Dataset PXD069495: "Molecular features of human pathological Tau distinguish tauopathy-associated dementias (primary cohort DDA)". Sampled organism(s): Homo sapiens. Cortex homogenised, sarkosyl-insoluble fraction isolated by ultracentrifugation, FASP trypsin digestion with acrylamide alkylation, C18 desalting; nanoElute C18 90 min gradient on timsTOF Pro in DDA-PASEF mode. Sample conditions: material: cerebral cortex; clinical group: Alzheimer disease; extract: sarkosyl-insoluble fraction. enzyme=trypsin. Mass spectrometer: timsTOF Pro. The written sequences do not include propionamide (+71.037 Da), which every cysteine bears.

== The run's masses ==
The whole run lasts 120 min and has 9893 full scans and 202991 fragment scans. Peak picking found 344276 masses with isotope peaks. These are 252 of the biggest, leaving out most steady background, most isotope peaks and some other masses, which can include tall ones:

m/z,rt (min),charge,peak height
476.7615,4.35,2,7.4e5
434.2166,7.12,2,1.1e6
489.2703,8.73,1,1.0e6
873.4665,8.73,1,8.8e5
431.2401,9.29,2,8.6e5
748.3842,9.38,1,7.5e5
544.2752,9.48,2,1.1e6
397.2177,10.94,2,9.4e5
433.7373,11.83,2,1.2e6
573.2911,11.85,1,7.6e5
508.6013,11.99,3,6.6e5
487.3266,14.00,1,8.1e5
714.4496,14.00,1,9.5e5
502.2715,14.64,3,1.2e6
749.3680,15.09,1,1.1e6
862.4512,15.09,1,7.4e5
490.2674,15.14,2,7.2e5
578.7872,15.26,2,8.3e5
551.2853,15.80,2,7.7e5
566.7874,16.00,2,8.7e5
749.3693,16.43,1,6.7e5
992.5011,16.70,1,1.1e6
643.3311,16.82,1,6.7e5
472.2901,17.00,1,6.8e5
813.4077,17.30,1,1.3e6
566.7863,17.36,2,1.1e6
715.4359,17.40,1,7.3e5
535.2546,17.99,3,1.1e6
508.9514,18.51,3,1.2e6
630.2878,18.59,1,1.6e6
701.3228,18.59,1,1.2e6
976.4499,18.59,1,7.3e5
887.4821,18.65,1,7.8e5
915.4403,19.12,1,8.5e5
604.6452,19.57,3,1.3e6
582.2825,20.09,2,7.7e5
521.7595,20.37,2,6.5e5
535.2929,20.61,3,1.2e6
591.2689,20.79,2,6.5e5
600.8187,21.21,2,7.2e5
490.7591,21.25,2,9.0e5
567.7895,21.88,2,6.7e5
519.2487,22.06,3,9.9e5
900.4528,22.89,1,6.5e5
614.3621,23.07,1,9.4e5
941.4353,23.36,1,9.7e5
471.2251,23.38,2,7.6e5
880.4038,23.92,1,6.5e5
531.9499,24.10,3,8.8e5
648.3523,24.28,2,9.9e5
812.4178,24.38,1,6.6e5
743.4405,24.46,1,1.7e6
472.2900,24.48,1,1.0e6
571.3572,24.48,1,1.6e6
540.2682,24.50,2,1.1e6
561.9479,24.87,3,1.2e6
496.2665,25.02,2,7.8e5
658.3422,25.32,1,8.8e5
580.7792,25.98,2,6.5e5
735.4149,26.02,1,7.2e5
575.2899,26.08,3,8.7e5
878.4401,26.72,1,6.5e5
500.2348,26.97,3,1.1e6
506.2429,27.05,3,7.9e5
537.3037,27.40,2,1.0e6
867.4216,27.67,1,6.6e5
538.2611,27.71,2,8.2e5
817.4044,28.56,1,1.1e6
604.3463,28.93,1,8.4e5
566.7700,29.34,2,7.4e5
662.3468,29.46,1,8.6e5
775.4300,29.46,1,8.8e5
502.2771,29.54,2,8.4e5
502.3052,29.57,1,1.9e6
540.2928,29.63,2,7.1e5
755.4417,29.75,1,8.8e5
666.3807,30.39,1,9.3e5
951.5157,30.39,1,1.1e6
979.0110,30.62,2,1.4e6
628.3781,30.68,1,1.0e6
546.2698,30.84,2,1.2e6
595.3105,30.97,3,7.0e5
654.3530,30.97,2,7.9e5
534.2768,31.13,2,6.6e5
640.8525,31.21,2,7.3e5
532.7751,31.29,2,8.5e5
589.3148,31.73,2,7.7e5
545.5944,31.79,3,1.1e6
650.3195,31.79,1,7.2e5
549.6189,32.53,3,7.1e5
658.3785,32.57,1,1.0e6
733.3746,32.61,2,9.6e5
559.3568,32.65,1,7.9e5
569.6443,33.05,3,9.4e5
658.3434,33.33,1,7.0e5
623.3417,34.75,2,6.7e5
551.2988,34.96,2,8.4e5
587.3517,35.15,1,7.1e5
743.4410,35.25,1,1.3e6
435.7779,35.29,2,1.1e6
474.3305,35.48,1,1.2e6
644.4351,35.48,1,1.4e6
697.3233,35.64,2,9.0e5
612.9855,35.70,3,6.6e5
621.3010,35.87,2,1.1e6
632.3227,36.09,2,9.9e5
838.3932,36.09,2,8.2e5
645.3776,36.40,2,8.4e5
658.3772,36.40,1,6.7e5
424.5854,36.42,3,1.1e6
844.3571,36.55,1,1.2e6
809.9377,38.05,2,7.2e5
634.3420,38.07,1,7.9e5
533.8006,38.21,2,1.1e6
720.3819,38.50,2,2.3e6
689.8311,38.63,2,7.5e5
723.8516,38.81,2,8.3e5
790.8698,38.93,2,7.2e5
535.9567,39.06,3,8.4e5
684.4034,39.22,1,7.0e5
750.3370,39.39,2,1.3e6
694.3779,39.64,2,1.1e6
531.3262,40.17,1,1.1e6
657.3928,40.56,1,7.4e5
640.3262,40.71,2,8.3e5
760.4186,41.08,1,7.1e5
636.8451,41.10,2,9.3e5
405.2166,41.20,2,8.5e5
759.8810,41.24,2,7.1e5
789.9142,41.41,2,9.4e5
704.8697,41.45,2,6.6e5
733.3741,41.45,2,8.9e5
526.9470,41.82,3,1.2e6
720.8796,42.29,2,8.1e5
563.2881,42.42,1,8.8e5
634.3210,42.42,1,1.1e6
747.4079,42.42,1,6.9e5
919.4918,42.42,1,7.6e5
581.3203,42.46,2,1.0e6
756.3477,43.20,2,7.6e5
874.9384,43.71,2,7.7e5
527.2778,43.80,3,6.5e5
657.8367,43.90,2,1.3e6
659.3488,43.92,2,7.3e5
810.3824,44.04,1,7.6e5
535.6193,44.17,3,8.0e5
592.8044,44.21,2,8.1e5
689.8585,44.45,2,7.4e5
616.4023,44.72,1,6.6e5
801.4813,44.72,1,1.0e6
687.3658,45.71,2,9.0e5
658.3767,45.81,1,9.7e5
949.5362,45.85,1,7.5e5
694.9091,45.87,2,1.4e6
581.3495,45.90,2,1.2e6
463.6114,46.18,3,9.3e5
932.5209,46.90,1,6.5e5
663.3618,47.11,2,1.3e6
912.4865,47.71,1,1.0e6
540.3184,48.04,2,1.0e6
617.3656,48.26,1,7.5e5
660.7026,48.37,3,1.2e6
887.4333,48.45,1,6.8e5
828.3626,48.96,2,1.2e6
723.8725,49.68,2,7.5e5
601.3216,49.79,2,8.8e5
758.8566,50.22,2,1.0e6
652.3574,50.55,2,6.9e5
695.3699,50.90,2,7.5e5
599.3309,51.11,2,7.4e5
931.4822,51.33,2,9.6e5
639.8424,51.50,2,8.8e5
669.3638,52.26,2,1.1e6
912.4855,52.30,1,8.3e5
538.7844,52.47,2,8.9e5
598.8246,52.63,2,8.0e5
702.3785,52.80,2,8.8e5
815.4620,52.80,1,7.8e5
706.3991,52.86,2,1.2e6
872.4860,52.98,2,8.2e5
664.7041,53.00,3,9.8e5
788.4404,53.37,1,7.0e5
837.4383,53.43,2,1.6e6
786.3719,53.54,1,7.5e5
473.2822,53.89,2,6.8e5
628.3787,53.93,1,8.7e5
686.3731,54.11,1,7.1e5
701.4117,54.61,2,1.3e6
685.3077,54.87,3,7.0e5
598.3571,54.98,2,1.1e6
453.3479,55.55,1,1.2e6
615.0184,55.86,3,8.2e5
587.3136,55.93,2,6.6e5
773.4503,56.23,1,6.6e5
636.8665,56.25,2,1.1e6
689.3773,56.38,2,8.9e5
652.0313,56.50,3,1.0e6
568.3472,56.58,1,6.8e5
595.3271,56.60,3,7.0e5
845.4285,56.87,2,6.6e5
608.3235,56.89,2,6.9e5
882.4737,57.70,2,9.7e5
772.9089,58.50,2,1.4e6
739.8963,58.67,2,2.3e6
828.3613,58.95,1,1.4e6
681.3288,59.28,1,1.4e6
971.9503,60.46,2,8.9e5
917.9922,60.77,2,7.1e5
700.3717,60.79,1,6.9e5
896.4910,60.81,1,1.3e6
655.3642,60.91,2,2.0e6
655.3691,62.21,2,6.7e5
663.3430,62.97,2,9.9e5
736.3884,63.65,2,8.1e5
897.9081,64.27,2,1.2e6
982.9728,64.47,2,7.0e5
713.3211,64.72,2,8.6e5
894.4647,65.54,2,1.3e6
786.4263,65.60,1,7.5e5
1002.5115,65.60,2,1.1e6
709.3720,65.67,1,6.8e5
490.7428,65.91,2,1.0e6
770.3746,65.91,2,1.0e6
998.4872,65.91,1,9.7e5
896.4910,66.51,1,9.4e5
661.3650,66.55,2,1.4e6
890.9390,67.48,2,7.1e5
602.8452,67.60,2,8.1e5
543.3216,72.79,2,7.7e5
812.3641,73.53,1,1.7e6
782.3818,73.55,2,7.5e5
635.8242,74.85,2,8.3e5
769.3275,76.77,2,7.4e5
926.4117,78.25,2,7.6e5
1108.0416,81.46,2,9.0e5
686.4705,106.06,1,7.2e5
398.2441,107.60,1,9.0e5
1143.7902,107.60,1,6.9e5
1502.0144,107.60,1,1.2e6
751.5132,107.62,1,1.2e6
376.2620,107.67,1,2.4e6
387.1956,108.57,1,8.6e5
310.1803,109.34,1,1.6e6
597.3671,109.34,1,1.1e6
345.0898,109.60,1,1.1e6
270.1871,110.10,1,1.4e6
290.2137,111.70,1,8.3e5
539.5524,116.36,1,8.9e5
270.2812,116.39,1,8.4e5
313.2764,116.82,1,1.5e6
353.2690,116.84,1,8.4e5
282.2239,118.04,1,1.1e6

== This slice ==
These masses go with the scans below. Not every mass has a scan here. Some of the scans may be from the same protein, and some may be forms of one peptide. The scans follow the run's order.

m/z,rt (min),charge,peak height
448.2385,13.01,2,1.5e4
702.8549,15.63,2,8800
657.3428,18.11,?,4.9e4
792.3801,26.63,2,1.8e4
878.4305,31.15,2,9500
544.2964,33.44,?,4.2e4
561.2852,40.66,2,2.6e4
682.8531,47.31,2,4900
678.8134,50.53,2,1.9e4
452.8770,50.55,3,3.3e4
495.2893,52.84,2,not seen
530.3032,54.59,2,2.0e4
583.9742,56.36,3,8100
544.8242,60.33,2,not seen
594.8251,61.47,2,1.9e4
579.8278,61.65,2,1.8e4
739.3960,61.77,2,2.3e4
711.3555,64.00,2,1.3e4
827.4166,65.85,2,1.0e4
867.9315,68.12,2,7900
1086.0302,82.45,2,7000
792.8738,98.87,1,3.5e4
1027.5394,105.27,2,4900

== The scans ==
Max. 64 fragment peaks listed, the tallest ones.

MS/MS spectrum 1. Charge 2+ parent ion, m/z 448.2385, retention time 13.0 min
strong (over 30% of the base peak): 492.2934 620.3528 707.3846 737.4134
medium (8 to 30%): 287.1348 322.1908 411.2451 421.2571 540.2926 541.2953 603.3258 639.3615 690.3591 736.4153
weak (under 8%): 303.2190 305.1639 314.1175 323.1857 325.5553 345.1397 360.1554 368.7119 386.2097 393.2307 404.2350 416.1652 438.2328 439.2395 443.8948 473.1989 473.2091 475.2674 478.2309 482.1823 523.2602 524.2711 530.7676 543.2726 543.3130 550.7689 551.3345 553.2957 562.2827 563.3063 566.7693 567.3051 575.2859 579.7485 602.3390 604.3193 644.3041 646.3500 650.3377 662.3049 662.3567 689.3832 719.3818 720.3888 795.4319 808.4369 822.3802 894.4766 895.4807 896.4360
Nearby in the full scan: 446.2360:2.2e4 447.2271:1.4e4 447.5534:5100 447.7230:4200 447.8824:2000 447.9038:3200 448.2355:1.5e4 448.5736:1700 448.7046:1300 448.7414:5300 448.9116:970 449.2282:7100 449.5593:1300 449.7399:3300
Fragment assignments: y2 +FR = 322.1908, y3 +V = 421.2571, y4 +A = 492.2934, y5 +Q = 620.3528, y6 +S = 707.3846, y7 +T = 808.4369, y2-NH3 = 305.1639, y3-NH3 = 404.2350, y4-NH3 = 475.2674, y5-NH3 = 603.3258, y6-NH3 = 690.3591, int(SQA) = 287.1348
Ranked matches:
1) STSQAVFR	very high, 99%
From: Aspartate--tRNA ligase, cytoplasmic (DARS1, P14868)

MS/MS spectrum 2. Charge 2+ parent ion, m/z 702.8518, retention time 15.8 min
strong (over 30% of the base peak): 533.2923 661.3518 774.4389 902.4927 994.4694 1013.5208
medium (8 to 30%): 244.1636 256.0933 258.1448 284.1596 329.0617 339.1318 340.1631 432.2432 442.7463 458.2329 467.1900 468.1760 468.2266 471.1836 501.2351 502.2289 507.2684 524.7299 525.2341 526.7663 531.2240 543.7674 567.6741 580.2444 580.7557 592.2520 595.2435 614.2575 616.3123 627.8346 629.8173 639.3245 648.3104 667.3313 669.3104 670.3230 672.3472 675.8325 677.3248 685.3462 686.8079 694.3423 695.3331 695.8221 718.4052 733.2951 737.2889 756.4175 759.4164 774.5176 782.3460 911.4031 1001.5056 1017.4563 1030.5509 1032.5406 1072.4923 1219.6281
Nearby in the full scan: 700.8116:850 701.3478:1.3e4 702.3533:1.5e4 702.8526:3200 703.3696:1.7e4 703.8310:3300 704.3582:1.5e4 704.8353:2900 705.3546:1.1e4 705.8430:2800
Fragment assignments: y2 +PK = 244.1636, y4 +TS = 432.2432, y5 +T = 533.2923, y6 +Q = 661.3518, y7 +L = 774.4389, y8 +Q = 902.4927, y9 +Q = 1030.5509, y7-H2O = 756.4175, y8-H2O²⁺ = 442.7463, y9-NH3 = 1013.5208, y9-NH3²⁺ = 507.2684, y12-NH3²⁺ = 629.8173, b3-H2O = 256.0933, p-NH3²⁺ = 694.3423
Ranked matches:
1) EGSTQQLQTTSPK	very high, 99%
From: RNA-binding protein 26 (RBM26, Q5T8P6)

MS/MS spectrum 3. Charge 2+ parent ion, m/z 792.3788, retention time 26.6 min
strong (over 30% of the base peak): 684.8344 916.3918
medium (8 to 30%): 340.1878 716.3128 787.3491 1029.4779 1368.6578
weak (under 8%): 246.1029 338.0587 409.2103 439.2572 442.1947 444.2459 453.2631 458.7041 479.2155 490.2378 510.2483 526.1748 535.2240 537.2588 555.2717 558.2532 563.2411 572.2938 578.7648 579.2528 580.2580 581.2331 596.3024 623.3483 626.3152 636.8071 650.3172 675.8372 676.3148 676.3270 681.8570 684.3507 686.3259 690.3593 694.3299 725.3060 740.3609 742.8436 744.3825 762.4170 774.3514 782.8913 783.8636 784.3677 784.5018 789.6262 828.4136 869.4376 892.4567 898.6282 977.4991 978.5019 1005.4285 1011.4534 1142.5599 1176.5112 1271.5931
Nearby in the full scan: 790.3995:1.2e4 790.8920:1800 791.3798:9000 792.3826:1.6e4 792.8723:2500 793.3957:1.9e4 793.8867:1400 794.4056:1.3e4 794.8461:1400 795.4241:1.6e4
Fragment assignments: y4 = 579.2528, y5 +H = 716.3128, y6 +A = 787.3491, y7 +E = 916.3918, y7²⁺ = 458.7041, y8 +I = 1029.4779, y9 +L = 1142.5599, y10 +E = 1271.5931, y11 +P = 1368.6578, y11²⁺ = 684.8344, b4 = 442.1947, b5 +L = 555.2717, y8-H2O = 1011.4534, y11-NH3²⁺ = 676.3148, b5-H2O = 537.2588, p-NH3²⁺ = 783.8636, int(PEL) = 340.1878, p-NH3²⁺ M+1 = 784.3677
Ranked matches:
1) SQPELIEAHTCER	very high, 99%
From: Tubulin-specific chaperone D (TBCD, Q9BTW9)

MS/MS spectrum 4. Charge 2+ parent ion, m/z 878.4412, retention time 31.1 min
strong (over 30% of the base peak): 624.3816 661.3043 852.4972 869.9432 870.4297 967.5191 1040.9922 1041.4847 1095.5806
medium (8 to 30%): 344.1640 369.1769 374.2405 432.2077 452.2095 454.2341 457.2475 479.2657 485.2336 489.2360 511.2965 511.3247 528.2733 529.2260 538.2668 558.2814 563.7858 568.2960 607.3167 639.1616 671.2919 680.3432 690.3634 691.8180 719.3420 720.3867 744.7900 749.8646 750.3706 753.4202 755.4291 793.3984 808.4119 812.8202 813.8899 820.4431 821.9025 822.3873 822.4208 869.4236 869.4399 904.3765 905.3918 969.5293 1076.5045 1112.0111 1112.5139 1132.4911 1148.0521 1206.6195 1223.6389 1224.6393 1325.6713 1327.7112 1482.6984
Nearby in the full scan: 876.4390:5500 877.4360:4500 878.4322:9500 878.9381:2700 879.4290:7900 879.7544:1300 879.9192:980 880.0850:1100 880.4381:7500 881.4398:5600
Fragment assignments: y3 +VQK = 374.2405, y4 +H = 511.2965, y5 +L = 624.3816, y6 +E = 753.4202, y7 +V = 852.4972, y8 +D = 967.5191, y9 +Q = 1095.5806, y10 +Q = 1223.6389, y12²⁺ +CT = 749.8646, y13²⁺ +S = 793.3984, y14²⁺ +G = 821.9025, b6 = 661.3043, b8 +QD = 904.3765, b10 +VE = 1132.4911, b12²⁺ +LH = 691.8180, y10-NH3 = 1206.6195, p-H2O²⁺ = 869.4399, y10 M+1 = 1224.6393
Ranked matches:
1) IGSCTQQDVELHVQK	very high, 99%
From: Aspartate--tRNA ligase, cytoplasmic (DARS1, P14868)

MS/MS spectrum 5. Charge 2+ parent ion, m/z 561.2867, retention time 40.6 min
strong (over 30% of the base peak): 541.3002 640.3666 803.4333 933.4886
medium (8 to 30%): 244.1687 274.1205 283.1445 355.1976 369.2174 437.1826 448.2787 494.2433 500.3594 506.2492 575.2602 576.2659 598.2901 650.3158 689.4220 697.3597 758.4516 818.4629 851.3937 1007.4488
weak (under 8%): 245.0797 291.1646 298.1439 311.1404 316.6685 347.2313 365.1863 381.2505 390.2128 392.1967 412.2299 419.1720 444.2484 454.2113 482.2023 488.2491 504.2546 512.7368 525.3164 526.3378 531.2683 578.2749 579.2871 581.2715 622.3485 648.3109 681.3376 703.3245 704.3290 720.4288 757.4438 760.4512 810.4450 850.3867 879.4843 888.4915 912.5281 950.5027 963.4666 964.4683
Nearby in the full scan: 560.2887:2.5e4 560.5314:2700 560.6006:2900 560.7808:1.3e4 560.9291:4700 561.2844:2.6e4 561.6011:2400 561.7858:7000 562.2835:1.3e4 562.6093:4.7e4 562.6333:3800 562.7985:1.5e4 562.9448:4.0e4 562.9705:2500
Fragment assignments: y2 +PK = 244.1687, y4 +AE = 444.2484, y5 +P = 541.3002, y6 +V = 640.3666, y7 +Y = 803.4333, y8 +F = 950.5027, b4 = 482.2023, b5 +V = 581.2715, y3-H2O = 355.1976, y6-H2O = 622.3485, y8-NH3 = 933.4886, a4 = 454.2113
Ranked matches:
1) GNFYVPAEPK	very high, 99%
From: Large ribosomal subunit protein uL30 (RPL7, P18124)

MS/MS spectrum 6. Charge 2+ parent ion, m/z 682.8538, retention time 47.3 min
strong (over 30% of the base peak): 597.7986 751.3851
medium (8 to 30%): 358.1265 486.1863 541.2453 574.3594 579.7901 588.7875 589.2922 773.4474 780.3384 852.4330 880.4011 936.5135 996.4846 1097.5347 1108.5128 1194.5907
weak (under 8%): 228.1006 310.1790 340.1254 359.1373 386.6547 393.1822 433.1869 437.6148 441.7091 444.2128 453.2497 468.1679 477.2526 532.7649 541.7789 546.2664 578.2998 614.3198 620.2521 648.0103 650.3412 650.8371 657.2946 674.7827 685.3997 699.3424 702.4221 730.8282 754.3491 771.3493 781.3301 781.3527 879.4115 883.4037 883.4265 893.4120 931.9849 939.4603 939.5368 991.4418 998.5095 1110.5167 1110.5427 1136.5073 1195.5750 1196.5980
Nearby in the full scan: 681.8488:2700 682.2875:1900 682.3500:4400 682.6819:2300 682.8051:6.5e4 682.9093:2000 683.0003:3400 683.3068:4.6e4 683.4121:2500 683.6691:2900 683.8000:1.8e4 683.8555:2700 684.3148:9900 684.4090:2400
Fragment assignments: y2 +YK = 310.1790, y4 +GC = 541.2453, y6 +PL = 751.3851, y7 +T = 852.4330, y8 +S = 939.4603, y9 +G = 996.4846, y10 +T = 1097.5347, y11 +P = 1194.5907, y11²⁺ = 597.7986, b7 = 614.3198, y11-H2O²⁺ = 588.7875, y11-NH3²⁺ = 589.2922, int(PTGST) = 444.2128
Ranked matches:
1) GLPTGSTPLGCYK	very high, 99%
From: Glucosamine-6-phosphate deaminase 1 (GNPDA1, P46926) (or a close relative)

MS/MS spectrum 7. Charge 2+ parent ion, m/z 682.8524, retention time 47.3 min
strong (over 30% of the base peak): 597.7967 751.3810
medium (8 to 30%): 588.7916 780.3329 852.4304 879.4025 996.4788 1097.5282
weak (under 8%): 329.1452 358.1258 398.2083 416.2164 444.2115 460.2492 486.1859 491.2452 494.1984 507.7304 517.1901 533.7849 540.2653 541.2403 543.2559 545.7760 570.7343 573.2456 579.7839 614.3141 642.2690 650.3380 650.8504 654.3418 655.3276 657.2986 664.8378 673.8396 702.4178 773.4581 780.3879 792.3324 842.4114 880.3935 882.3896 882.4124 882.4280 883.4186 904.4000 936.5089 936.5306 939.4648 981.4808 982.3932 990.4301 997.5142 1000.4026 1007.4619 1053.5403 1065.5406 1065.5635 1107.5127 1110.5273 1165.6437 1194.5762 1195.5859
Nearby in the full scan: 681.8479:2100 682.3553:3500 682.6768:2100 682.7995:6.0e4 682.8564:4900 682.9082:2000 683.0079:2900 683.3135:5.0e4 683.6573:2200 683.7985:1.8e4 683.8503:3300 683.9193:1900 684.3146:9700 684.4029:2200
Same precursor as scan 6 and at about the same time. The peaks in common include scan 6's y4, y6, y7, y8, y9, y10, y11 and y11²⁺.
Fragment assignments: y4 = 541.2403, y6 +PL = 751.3810, y7 +T = 852.4304, y8 +S = 939.4648, y9 +G = 996.4788, y10 +T = 1097.5282, y11 +P = 1194.5762, y11²⁺ = 597.7967, y12²⁺ +L = 654.3418, b7 = 614.3141, y10-H2O²⁺ = 540.2653, y11-H2O²⁺ = 588.7916, p-H2O²⁺ = 673.8396, int(PTGST) = 444.2115, y11 M+1 = 1195.5859
Ranked matches:
1) GLPTGSTPLGCYK	very high, 99%
From: Glucosamine-6-phosphate deaminase 1 (GNPDA1, P46926) (or a close relative)

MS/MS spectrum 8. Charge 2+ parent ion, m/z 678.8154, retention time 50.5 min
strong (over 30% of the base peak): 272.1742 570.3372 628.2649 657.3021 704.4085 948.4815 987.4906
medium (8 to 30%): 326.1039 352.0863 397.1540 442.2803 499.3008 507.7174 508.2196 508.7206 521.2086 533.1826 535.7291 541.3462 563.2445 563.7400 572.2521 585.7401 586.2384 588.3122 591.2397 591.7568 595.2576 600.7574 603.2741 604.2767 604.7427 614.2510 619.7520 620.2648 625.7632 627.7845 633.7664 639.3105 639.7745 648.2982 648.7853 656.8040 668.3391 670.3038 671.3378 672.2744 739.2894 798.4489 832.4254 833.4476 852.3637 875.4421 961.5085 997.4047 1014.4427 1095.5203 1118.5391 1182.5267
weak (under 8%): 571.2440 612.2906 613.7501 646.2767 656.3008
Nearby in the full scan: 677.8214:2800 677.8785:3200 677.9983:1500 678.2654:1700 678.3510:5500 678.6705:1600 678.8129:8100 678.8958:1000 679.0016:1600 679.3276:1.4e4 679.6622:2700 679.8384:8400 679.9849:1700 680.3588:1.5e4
Fragment assignments: y2 +PR = 272.1742, y4 +GL = 442.2803, y5 +V = 541.3462, y6 +Y = 704.4085, y7 +E = 833.4476, y8 +D = 948.4815, y9 +M[+15.9949] = 1095.5203, b10 = 1182.5267, p-NH3²⁺ = 670.3038
Ranked matches:
1) FNM[+15.9949]DEYVGLPR	very high, 99%
From: Glucosamine-6-phosphate deaminase 1 (GNPDA1, P46926) (or a close relative)

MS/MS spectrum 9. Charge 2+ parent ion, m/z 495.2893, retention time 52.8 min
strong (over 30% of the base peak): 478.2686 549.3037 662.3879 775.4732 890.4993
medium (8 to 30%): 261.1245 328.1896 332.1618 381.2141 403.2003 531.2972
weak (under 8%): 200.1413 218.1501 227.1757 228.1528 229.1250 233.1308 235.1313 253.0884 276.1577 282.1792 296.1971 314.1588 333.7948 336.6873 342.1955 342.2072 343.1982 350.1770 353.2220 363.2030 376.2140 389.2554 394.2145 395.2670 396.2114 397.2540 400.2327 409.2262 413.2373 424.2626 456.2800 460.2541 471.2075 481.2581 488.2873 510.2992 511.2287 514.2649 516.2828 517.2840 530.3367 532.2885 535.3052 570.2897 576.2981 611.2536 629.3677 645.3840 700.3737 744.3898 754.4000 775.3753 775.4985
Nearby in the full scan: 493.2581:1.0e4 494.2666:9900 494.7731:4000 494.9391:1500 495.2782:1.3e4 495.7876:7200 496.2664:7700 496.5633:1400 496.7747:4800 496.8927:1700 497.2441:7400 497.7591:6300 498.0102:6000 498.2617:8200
Fragment assignments: y2 +AK = 218.1501, y3 +Y = 381.2141, y4 +P = 478.2686, y5 +A = 549.3037, y6 +L = 662.3879, y7 +L = 775.4732, y8 +D = 890.4993, b3 +VDL = 328.1896, y2-H2O = 200.1413, y3-H2O = 363.2030, y4-H2O = 460.2541, int(LL) = 227.1757, int(PY-CO) = 233.1308, int(PY) = 261.1245, int(LAP) = 282.1792, int(APY) = 332.1618, int(LLAP) = 395.2670, int(APYA) = 403.2003, int(DLLA) = 413.2373
Ranked matches:
1) VDLLAPYAK	very high, 99%
From: ATP synthase F(1) complex subunit beta, mitochondrial (ATP5F1B, P06576)

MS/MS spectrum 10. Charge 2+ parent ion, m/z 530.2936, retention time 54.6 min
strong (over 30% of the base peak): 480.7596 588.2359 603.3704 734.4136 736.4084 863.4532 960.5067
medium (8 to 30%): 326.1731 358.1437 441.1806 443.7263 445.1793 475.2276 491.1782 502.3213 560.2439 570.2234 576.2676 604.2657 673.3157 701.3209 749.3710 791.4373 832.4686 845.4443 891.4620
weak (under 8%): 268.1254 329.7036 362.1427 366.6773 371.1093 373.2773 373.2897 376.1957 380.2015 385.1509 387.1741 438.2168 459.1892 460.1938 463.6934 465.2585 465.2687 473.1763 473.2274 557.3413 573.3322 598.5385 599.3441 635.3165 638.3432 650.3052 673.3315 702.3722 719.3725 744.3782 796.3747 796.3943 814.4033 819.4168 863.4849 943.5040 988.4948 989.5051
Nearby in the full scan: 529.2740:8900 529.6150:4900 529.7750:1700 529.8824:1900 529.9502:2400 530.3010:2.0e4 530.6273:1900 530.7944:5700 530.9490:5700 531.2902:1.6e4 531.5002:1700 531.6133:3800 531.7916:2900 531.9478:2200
Fragment assignments: y3 +ILK = 373.2773, y4 +E = 502.3213, y5 +T = 603.3704, y6 +M = 734.4136, y7 +E = 863.4532, y8 +P = 960.5067, y8²⁺ = 480.7596, b3 +VPE = 326.1731, y7-H2O = 845.4443, int(PEM) = 358.1437, int(PEMT) = 459.1892, int(EMTE) = 491.1782, int(PEMTE) = 588.2359, int(PEMTEI) = 701.3209
Ranked matches:
1) VPEMTEILK	very high, 99%
From: Electron transfer flavoprotein subunit alpha, mitochondrial (ETFA, P13804)

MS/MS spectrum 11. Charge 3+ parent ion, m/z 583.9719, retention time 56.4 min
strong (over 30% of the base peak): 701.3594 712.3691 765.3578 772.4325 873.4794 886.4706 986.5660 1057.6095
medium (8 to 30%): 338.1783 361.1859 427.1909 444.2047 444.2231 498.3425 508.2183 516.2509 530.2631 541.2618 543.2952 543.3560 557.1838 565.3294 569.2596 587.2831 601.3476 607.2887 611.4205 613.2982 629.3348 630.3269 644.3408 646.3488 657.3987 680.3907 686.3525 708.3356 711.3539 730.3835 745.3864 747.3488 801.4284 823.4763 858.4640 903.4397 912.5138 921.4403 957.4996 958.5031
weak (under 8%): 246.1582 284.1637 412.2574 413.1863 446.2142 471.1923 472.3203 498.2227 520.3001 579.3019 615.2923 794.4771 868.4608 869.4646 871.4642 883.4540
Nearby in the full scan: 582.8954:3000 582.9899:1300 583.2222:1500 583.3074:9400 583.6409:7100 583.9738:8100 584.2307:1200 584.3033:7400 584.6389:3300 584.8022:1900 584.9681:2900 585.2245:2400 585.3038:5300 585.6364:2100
Fragment assignments: y2 +AR = 246.1582, y3 +D = 361.1859, y4 +M[+15.9949] = 508.2183, y5 +V = 607.2887, y6 +T = 708.3356, y7 +G = 765.3578, y9 +GV = 921.4403, b5 = 516.2509, b6 +L = 629.3348, b7 +T = 730.3835, b9 +VG = 886.4706, y4-CH4SO = 444.2231, y7-CH4SO = 701.3594, y7-H2O = 747.3488, y9-H2O = 903.4397, y13-H2O²⁺ = 644.3408, b7-H2O = 712.3691, b9-H2O = 868.4608, int(PTM[+15.9949]AL) = 530.2631
Ranked matches:
1) VPTM[+15.9949]ALTVGVGTVM[+15.9949]DAR	very high, 99%
From: Glucosamine-6-phosphate deaminase 1 (GNPDA1, P46926) (or a close relative)

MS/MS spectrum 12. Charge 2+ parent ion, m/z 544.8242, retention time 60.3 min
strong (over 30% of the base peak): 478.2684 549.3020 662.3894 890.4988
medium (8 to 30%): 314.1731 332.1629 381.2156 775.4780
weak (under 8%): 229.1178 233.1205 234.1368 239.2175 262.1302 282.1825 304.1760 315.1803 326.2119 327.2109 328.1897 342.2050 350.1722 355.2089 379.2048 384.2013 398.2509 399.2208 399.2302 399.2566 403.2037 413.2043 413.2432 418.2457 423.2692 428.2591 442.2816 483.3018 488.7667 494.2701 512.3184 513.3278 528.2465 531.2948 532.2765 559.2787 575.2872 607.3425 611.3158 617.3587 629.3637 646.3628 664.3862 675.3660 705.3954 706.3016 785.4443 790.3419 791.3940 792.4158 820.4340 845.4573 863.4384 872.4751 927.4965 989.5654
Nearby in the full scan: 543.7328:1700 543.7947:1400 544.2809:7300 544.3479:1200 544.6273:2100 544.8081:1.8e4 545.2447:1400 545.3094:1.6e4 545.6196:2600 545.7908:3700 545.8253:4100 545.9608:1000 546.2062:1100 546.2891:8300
Compared with scan 9, this peptide measures about 99.07 Da heavier. The peaks in common include that scan's y3, y4, y5, y6, y7 and y8.
Fragment assignments: y3 +YAK = 381.2156, y4 +P = 478.2684, y5 +A = 549.3020, y6 +L = 662.3894, y7 +L = 775.4780, y8 +D = 890.4988, y9 +V = 989.5654, b3 +VVD = 314.1731, y5-NH3 = 532.2765, y8-H2O = 872.4751, int(DL) = 229.1178, int(LAP) = 282.1825, int(VDL) = 328.1897, int(APY) = 332.1629, int(DLL) = 342.2050, int(DLLA) = 413.2432
Ranked matches:
1) VVDLLAPYAK	very high, 99%
From: ATP synthase F(1) complex subunit beta, mitochondrial (ATP5F1B, P06576)

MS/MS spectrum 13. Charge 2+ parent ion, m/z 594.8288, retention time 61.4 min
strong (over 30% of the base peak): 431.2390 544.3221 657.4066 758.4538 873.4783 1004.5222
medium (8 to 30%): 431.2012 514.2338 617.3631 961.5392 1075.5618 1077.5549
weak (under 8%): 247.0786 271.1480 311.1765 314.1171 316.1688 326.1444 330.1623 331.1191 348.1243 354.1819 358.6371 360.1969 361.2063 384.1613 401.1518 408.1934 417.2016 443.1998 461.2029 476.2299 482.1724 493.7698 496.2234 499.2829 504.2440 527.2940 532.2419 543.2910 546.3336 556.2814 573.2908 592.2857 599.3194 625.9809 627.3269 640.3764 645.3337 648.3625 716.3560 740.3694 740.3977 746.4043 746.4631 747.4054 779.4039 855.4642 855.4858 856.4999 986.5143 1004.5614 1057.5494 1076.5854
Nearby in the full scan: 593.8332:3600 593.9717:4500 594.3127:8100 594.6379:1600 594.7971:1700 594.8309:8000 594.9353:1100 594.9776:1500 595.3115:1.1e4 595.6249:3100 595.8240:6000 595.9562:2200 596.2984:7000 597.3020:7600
Fragment assignments: y3 +NAR = 360.1969, y4 +A = 431.2390, y5 +L = 544.3221, y6 +I = 657.4066, y7 +T = 758.4538, y8 +D = 873.4783, y9 +M = 1004.5222, y10 +A = 1075.5618, b3 +LAM = 316.1688, b4 +D = 431.2012, b5 +T = 532.2419, b6 +I = 645.3337, y5-NH3 = 527.2940, y6-NH3 = 640.3764, y8-H2O = 855.4642, y9-H2O = 986.5143, y10-H2O = 1057.5494, b5-H2O = 514.2338, b6-H2O = 627.3269, b7-H2O = 740.3977, int(MDT) = 348.1243
Ranked matches:
1) LAMDTILANAR	very high, 99%
From: Glucosamine-6-phosphate deaminase 1 (GNPDA1, P46926)

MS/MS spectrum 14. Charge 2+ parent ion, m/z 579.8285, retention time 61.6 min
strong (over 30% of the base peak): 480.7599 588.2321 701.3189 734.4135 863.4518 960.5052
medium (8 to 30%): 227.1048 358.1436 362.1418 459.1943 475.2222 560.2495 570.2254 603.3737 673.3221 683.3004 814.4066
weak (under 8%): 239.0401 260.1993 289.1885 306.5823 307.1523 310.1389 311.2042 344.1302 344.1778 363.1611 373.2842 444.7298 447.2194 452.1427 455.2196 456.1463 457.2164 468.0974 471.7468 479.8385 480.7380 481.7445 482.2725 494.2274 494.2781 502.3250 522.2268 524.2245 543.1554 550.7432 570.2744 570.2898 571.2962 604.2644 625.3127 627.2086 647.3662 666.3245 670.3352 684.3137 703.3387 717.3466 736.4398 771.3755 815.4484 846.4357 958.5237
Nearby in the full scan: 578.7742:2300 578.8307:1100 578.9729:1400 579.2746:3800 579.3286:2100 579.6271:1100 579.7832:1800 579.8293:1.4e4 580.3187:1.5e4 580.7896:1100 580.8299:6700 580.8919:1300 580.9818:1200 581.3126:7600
Compared with scan 10, this peptide measures about 99.07 Da heavier. Recurring here: that scan's y3, y4, y5, y6, y7, y8 and y8²⁺.
Fragment assignments: y2 +LK = 260.1993, y3 +I = 373.2842, y4 +E = 502.3250, y5 +T = 603.3737, y6 +M = 734.4135, y7 +E = 863.4518, y8 +P = 960.5052, y8²⁺ = 480.7599, y7-NH3 = 846.4357, y8-H2O²⁺ = 471.7468, int(PE) = 227.1048, int(EMT-H2O) = 344.1302, int(PEM) = 358.1436, int(EMT) = 362.1418, int(VPEM) = 457.2164, int(PEMT) = 459.1943, int(MTEI) = 475.2222, int(PEMTE) = 588.2321, int(PEMTEI) = 701.3189
Ranked matches:
1) VVPEMTEILK	very high, 99%
From: Electron transfer flavoprotein subunit alpha, mitochondrial (ETFA, P13804)

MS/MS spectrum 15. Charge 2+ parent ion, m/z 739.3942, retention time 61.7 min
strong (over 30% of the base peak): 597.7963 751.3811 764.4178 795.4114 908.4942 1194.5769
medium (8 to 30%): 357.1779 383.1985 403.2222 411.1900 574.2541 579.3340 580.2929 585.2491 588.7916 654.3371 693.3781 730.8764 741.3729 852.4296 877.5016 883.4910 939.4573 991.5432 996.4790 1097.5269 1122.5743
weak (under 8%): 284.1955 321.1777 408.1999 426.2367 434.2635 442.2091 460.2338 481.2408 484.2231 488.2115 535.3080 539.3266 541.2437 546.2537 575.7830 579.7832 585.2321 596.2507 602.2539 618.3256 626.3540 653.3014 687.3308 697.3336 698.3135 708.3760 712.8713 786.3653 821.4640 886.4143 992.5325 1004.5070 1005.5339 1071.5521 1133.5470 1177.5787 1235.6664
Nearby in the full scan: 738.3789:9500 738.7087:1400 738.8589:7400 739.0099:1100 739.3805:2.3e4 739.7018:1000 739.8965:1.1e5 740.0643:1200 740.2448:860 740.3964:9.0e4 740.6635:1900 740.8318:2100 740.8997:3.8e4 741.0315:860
Against scan 6, this peptide measures about 113.08 Da heavier. Shared peaks include that scan's y4, y6, y7, y8, y9, y10, y11 and y11²⁺.
Fragment assignments: y3 +CYK = 484.2231, y4 +G = 541.2437, y5 +L = 654.3371, y6 +P = 751.3811, y7 +T = 852.4296, y8 +S = 939.4573, y9 +G = 996.4790, y10 +T = 1097.5269, y11 +P = 1194.5769, y11²⁺ = 597.7963, b3 +LGL = 284.1955, b6 +PTG = 539.3266, b7 +S = 626.3540, y11-NH3 = 1177.5787, y11-H2O²⁺ = 588.7916, p-NH3²⁺ = 730.8764, int(PLGC) = 442.2091
Ranked matches:
1) LGLPTGSTPLGCYK	very high, 99%
From: Glucosamine-6-phosphate deaminase 1 (GNPDA1, P46926) (or a close relative)

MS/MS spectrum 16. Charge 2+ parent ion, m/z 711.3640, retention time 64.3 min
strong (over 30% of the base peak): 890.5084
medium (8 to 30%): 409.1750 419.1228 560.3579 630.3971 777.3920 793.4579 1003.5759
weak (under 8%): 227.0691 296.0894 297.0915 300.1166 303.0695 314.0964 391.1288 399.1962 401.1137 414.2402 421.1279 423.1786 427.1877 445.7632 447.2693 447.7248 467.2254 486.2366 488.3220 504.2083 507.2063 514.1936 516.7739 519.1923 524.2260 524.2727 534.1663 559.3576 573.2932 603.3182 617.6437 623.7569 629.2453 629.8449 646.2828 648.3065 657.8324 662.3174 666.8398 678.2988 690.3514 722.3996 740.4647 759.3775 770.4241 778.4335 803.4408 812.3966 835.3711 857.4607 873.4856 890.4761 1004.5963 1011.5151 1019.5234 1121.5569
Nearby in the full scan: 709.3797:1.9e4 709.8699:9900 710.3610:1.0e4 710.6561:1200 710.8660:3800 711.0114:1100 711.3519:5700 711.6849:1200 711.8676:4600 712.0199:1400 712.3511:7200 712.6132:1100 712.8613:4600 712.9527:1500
Fragment assignments: y4 = 488.3220, y5 +A = 559.3576, y6 +A = 630.3971, y7 +Y = 793.4579, y8 +P = 890.5084, y8²⁺ = 445.7632, y9 +L = 1003.5759, b3 +EDC = 419.1228, y8-NH3 = 873.4856, b2-H2O = 227.0691, b3-H2O = 401.1137, b4-H2O = 514.1936, a3 = 391.1288, int(PYAATV) = 603.3182
Ranked matches:
1) EDCLPYAATVLR	very high, 99%
From: Tubulin-specific chaperone D (TBCD, Q9BTW9)

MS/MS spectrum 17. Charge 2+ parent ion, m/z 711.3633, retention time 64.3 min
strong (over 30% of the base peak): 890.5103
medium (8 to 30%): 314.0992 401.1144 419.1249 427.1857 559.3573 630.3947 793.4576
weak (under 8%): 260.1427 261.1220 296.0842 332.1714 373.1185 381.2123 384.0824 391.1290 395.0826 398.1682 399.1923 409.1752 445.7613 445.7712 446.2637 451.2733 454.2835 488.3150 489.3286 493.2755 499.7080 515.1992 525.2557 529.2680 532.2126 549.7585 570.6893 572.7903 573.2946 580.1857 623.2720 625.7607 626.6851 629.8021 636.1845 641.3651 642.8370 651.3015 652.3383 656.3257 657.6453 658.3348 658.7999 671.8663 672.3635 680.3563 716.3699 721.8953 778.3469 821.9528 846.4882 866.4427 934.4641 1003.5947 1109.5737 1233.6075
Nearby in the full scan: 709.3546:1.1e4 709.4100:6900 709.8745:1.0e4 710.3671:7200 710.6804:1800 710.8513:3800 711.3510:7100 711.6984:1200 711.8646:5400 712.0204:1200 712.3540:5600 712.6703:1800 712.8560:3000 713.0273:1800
Same precursor as scan 16 and at about the same time. Recurring here: scan 16's b3, y4, y5, y6, y7, y8, y8²⁺ and y9.
Fragment assignments: y4 = 488.3150, y5 +A = 559.3573, y6 +A = 630.3947, y7 +Y = 793.4576, y8 +P = 890.5103, y8²⁺ = 445.7613, y9 +L = 1003.5947, b3 +EDC = 419.1249, b4 +L = 532.2126, b3-H2O = 401.1144, a3 = 391.1290, int(PY) = 261.1220
Ranked matches:
1) EDCLPYAATVLR	very high, 99%
From: Tubulin-specific chaperone D (TBCD, Q9BTW9)

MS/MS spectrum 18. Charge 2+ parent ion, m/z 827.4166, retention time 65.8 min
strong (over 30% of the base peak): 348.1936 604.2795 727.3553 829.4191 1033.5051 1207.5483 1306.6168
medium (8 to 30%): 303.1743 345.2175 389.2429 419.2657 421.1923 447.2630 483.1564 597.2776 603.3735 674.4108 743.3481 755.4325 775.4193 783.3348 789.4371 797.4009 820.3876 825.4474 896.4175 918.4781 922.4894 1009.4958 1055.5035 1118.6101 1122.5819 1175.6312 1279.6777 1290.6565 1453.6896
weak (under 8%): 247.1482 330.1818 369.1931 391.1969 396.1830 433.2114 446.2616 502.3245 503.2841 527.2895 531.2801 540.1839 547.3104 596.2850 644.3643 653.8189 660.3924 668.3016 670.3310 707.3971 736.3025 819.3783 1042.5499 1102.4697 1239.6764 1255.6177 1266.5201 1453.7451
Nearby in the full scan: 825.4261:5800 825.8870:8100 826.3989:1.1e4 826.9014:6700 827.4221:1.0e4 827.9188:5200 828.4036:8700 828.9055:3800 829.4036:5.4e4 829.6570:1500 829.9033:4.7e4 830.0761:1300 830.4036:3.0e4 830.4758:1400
Fragment assignments: y3 +ELK = 389.2429, y4 +L = 502.3245, y5 +T = 603.3735, y6 +A = 674.4108, y7 +D = 789.4371, y8 +E = 918.4781, y9 +D = 1033.5051, y10 +C = 1207.5483, y10²⁺ = 604.2795, y11 +V = 1306.6168, y11²⁺ = 653.8189, y12 +F = 1453.6896, y12²⁺ = 727.3553, b3 +TVF = 348.1936, b4 +V = 447.2630, b3-H2O = 330.1818, a4 = 419.2657, int(FVC) = 421.1923
Ranked matches:
1) TVFVCDEDATLELK	very high, 99%
From: Glucosamine-6-phosphate deaminase 1 (GNPDA1, P46926)

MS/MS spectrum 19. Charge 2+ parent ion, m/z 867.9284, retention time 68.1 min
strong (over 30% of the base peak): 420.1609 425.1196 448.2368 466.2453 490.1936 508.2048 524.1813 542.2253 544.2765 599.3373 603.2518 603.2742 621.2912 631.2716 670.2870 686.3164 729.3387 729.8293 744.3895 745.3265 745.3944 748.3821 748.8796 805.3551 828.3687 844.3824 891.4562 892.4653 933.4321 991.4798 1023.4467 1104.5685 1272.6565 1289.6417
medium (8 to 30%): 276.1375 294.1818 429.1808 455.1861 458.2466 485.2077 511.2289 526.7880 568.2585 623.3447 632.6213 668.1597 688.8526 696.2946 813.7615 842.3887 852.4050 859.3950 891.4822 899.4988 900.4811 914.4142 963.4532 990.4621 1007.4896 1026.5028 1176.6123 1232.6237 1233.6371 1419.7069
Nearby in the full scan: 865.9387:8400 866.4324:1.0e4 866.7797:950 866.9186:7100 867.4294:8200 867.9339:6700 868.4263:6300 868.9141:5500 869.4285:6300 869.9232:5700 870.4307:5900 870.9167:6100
Fragment assignments: y2 +FK = 294.1818, y4 +SY = 544.2765, y6 +TV = 744.3895, y7 +F = 891.4562, y9 +NV = 1104.5685, y11 +GA = 1232.6237, y12 +G = 1289.6417, b8 = 631.2716, b10 +NV = 844.3824, b6-H2O = 485.2077, b7-H2O = 542.2253, a8 = 603.2742, p-NH3²⁺ = 859.3950, y7 M+1 = 892.4653, y11 M+1 = 1233.6371
Ranked matches:
1) SAASEGGANVFTVSYFK	high, 90%
From: Aspartate--tRNA ligase, cytoplasmic (DARS1, P14868)

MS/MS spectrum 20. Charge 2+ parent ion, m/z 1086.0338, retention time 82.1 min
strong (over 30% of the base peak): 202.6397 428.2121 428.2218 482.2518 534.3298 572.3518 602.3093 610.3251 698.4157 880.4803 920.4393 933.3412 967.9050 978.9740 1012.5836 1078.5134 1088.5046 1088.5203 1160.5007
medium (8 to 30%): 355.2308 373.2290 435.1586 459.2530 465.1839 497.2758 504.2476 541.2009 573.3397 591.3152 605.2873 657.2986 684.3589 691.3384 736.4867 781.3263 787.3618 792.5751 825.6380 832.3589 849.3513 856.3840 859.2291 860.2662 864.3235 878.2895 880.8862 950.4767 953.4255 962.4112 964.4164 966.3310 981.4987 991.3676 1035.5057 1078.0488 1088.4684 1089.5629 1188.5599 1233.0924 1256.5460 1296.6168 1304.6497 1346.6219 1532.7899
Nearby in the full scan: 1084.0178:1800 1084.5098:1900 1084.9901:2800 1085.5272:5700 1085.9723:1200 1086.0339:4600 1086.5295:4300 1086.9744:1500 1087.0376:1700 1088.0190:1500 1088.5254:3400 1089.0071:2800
Fragment assignments: y10 = 920.4393, y12 +MH = 1188.5599, b4 = 428.2218
Ranked matches:
1) ERAAAAAAAAQMHAKNGGGSSSR at M+1	low, 55%
2) VYGVADSCTSLLSGRNRCK	very low, 15%
Another sequence also explains some of the peaks.
From: Microtubule cross-linking factor 3 (MTCL3, Q5TF21), if the peptide is right

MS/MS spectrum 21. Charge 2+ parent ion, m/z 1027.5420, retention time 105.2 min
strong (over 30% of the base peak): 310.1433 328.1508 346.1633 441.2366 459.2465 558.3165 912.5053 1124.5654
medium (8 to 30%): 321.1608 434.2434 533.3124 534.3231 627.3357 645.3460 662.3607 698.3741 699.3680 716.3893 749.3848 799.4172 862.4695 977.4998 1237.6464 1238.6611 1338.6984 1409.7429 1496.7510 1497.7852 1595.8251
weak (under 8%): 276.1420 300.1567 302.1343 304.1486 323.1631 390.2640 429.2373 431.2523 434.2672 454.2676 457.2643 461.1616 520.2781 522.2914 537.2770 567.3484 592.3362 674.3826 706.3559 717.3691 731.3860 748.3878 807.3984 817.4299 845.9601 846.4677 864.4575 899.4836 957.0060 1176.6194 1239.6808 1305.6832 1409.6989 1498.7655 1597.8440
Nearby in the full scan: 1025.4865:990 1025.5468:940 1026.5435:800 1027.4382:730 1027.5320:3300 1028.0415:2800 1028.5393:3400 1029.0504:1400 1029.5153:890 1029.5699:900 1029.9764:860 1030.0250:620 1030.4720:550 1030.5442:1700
Fragment assignments: y2 +CK = 321.1608, y3 +L = 434.2434, y4 +V = 533.3124, y5 +E = 662.3607, y6 +S = 749.3848, y7 +L = 862.4695, y8 +D = 977.4998, y9 +F = 1124.5654, y10 +I = 1237.6464, y11 +T = 1338.6984, y12 +A = 1409.7429, y13 +S = 1496.7510, y14 +V = 1595.8251, b3 +[+42.0106]-TTT = 346.1633, b4 +L = 459.2465, b5 +V = 558.3165, b6 +S = 645.3460, b7 +A = 716.3893, b8 +T = 817.4299, b12 = 1305.6832, y6-H2O = 731.3860, y15-H2O²⁺ = 845.9601, b3-H2O = 328.1508, b4-H2O = 441.2366, b6-H2O = 627.3357, b7-H2O = 698.3741, b8-H2O = 799.4172, b9-H2O = 912.5053, a4 = 431.2523, int(LSEV) = 429.2373, y15-H2O²⁺ M+1 = 846.4677
Ranked matches:
1) [+42.0106]-TTTLVSATIFDLSEVLCK	very high, 99%
From: mRNA decay activator protein ZFP36L1 (ZFP36L1, Q07352)

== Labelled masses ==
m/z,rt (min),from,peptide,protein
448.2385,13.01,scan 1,STSQAVFR,DARS1
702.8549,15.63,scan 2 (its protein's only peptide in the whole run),EGSTQQLQTTSPK,RBM26 (rests on one peptide)
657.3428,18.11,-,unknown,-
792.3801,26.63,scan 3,SQPELIEAHTCER,TBCD
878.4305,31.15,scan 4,IGSCTQQDVELHVQK,DARS1
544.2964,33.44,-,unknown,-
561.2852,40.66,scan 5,GNFYVPAEPK,RPL7
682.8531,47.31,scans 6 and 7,GLPTGSTPLGCYK,GNPDA1 (or a close relative)
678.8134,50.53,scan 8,FNM[+15.9949]DEYVGLPR,GNPDA1 (or a close relative)
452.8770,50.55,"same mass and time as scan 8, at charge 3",FNM[+15.9949]DEYVGLPR,GNPDA1 (or a close relative)
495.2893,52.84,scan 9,VDLLAPYAK,ATP5F1B
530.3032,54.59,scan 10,VPEMTEILK,ETFA
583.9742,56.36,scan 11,VPTM[+15.9949]ALTVGVGTVM[+15.9949]DAR,GNPDA1 (or a close relative)
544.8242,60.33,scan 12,VVDLLAPYAK,ATP5F1B
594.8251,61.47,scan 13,LAMDTILANAR,GNPDA1
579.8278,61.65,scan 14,VVPEMTEILK,ETFA
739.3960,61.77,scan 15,LGLPTGSTPLGCYK,GNPDA1 (or a close relative)
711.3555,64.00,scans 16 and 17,EDCLPYAATVLR,TBCD
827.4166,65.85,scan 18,TVFVCDEDATLELK,GNPDA1
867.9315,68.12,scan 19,SAASEGGANVFTVSYFK,DARS1
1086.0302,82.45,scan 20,ERAAAAAAAAQMHAKNGGGSSSR at M+1 (uncertain),"MTCL3, if the peptide is right"
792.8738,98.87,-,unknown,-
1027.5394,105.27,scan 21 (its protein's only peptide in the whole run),[+42.0106]-TTTLVSATIFDLSEVLCK,ZFP36L1 (rests on one peptide)

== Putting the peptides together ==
- Scans 1, 4 and 19: 3 peptides of Aspartate--tRNA ligase, cytoplasmic (DARS1, P14868). These scans cover residues 127-141, 190-197 and 225-241 of its 501 residues.
- Scans 3, 16 and 17: 2 peptides of Tubulin-specific chaperone D (TBCD, Q9BTW9). These scans cover residues 267-278 and 889-901 of its 1192 residues.
- Scans 6, 7, 8, 11, 13, 15 and 18: 6 peptides of Glucosamine-6-phosphate deaminase 1 (GNPDA1, P46926). These scans cover residues 37-50, 69-79, 162-172, 181-197 and 235-248 of its 289 residues. 4 of the peptides could also come from a close relative.
- Scans 9 and 12: 2 peptides of ATP synthase F(1) complex subunit beta, mitochondrial (ATP5F1B, P06576). These scans cover residues 189-198 of its 529 residues.
- Scans 10 and 14: 2 peptides of Electron transfer flavoprotein subunit alpha, mitochondrial (ETFA, P13804). These scans cover residues 322-331 of its 333 residues.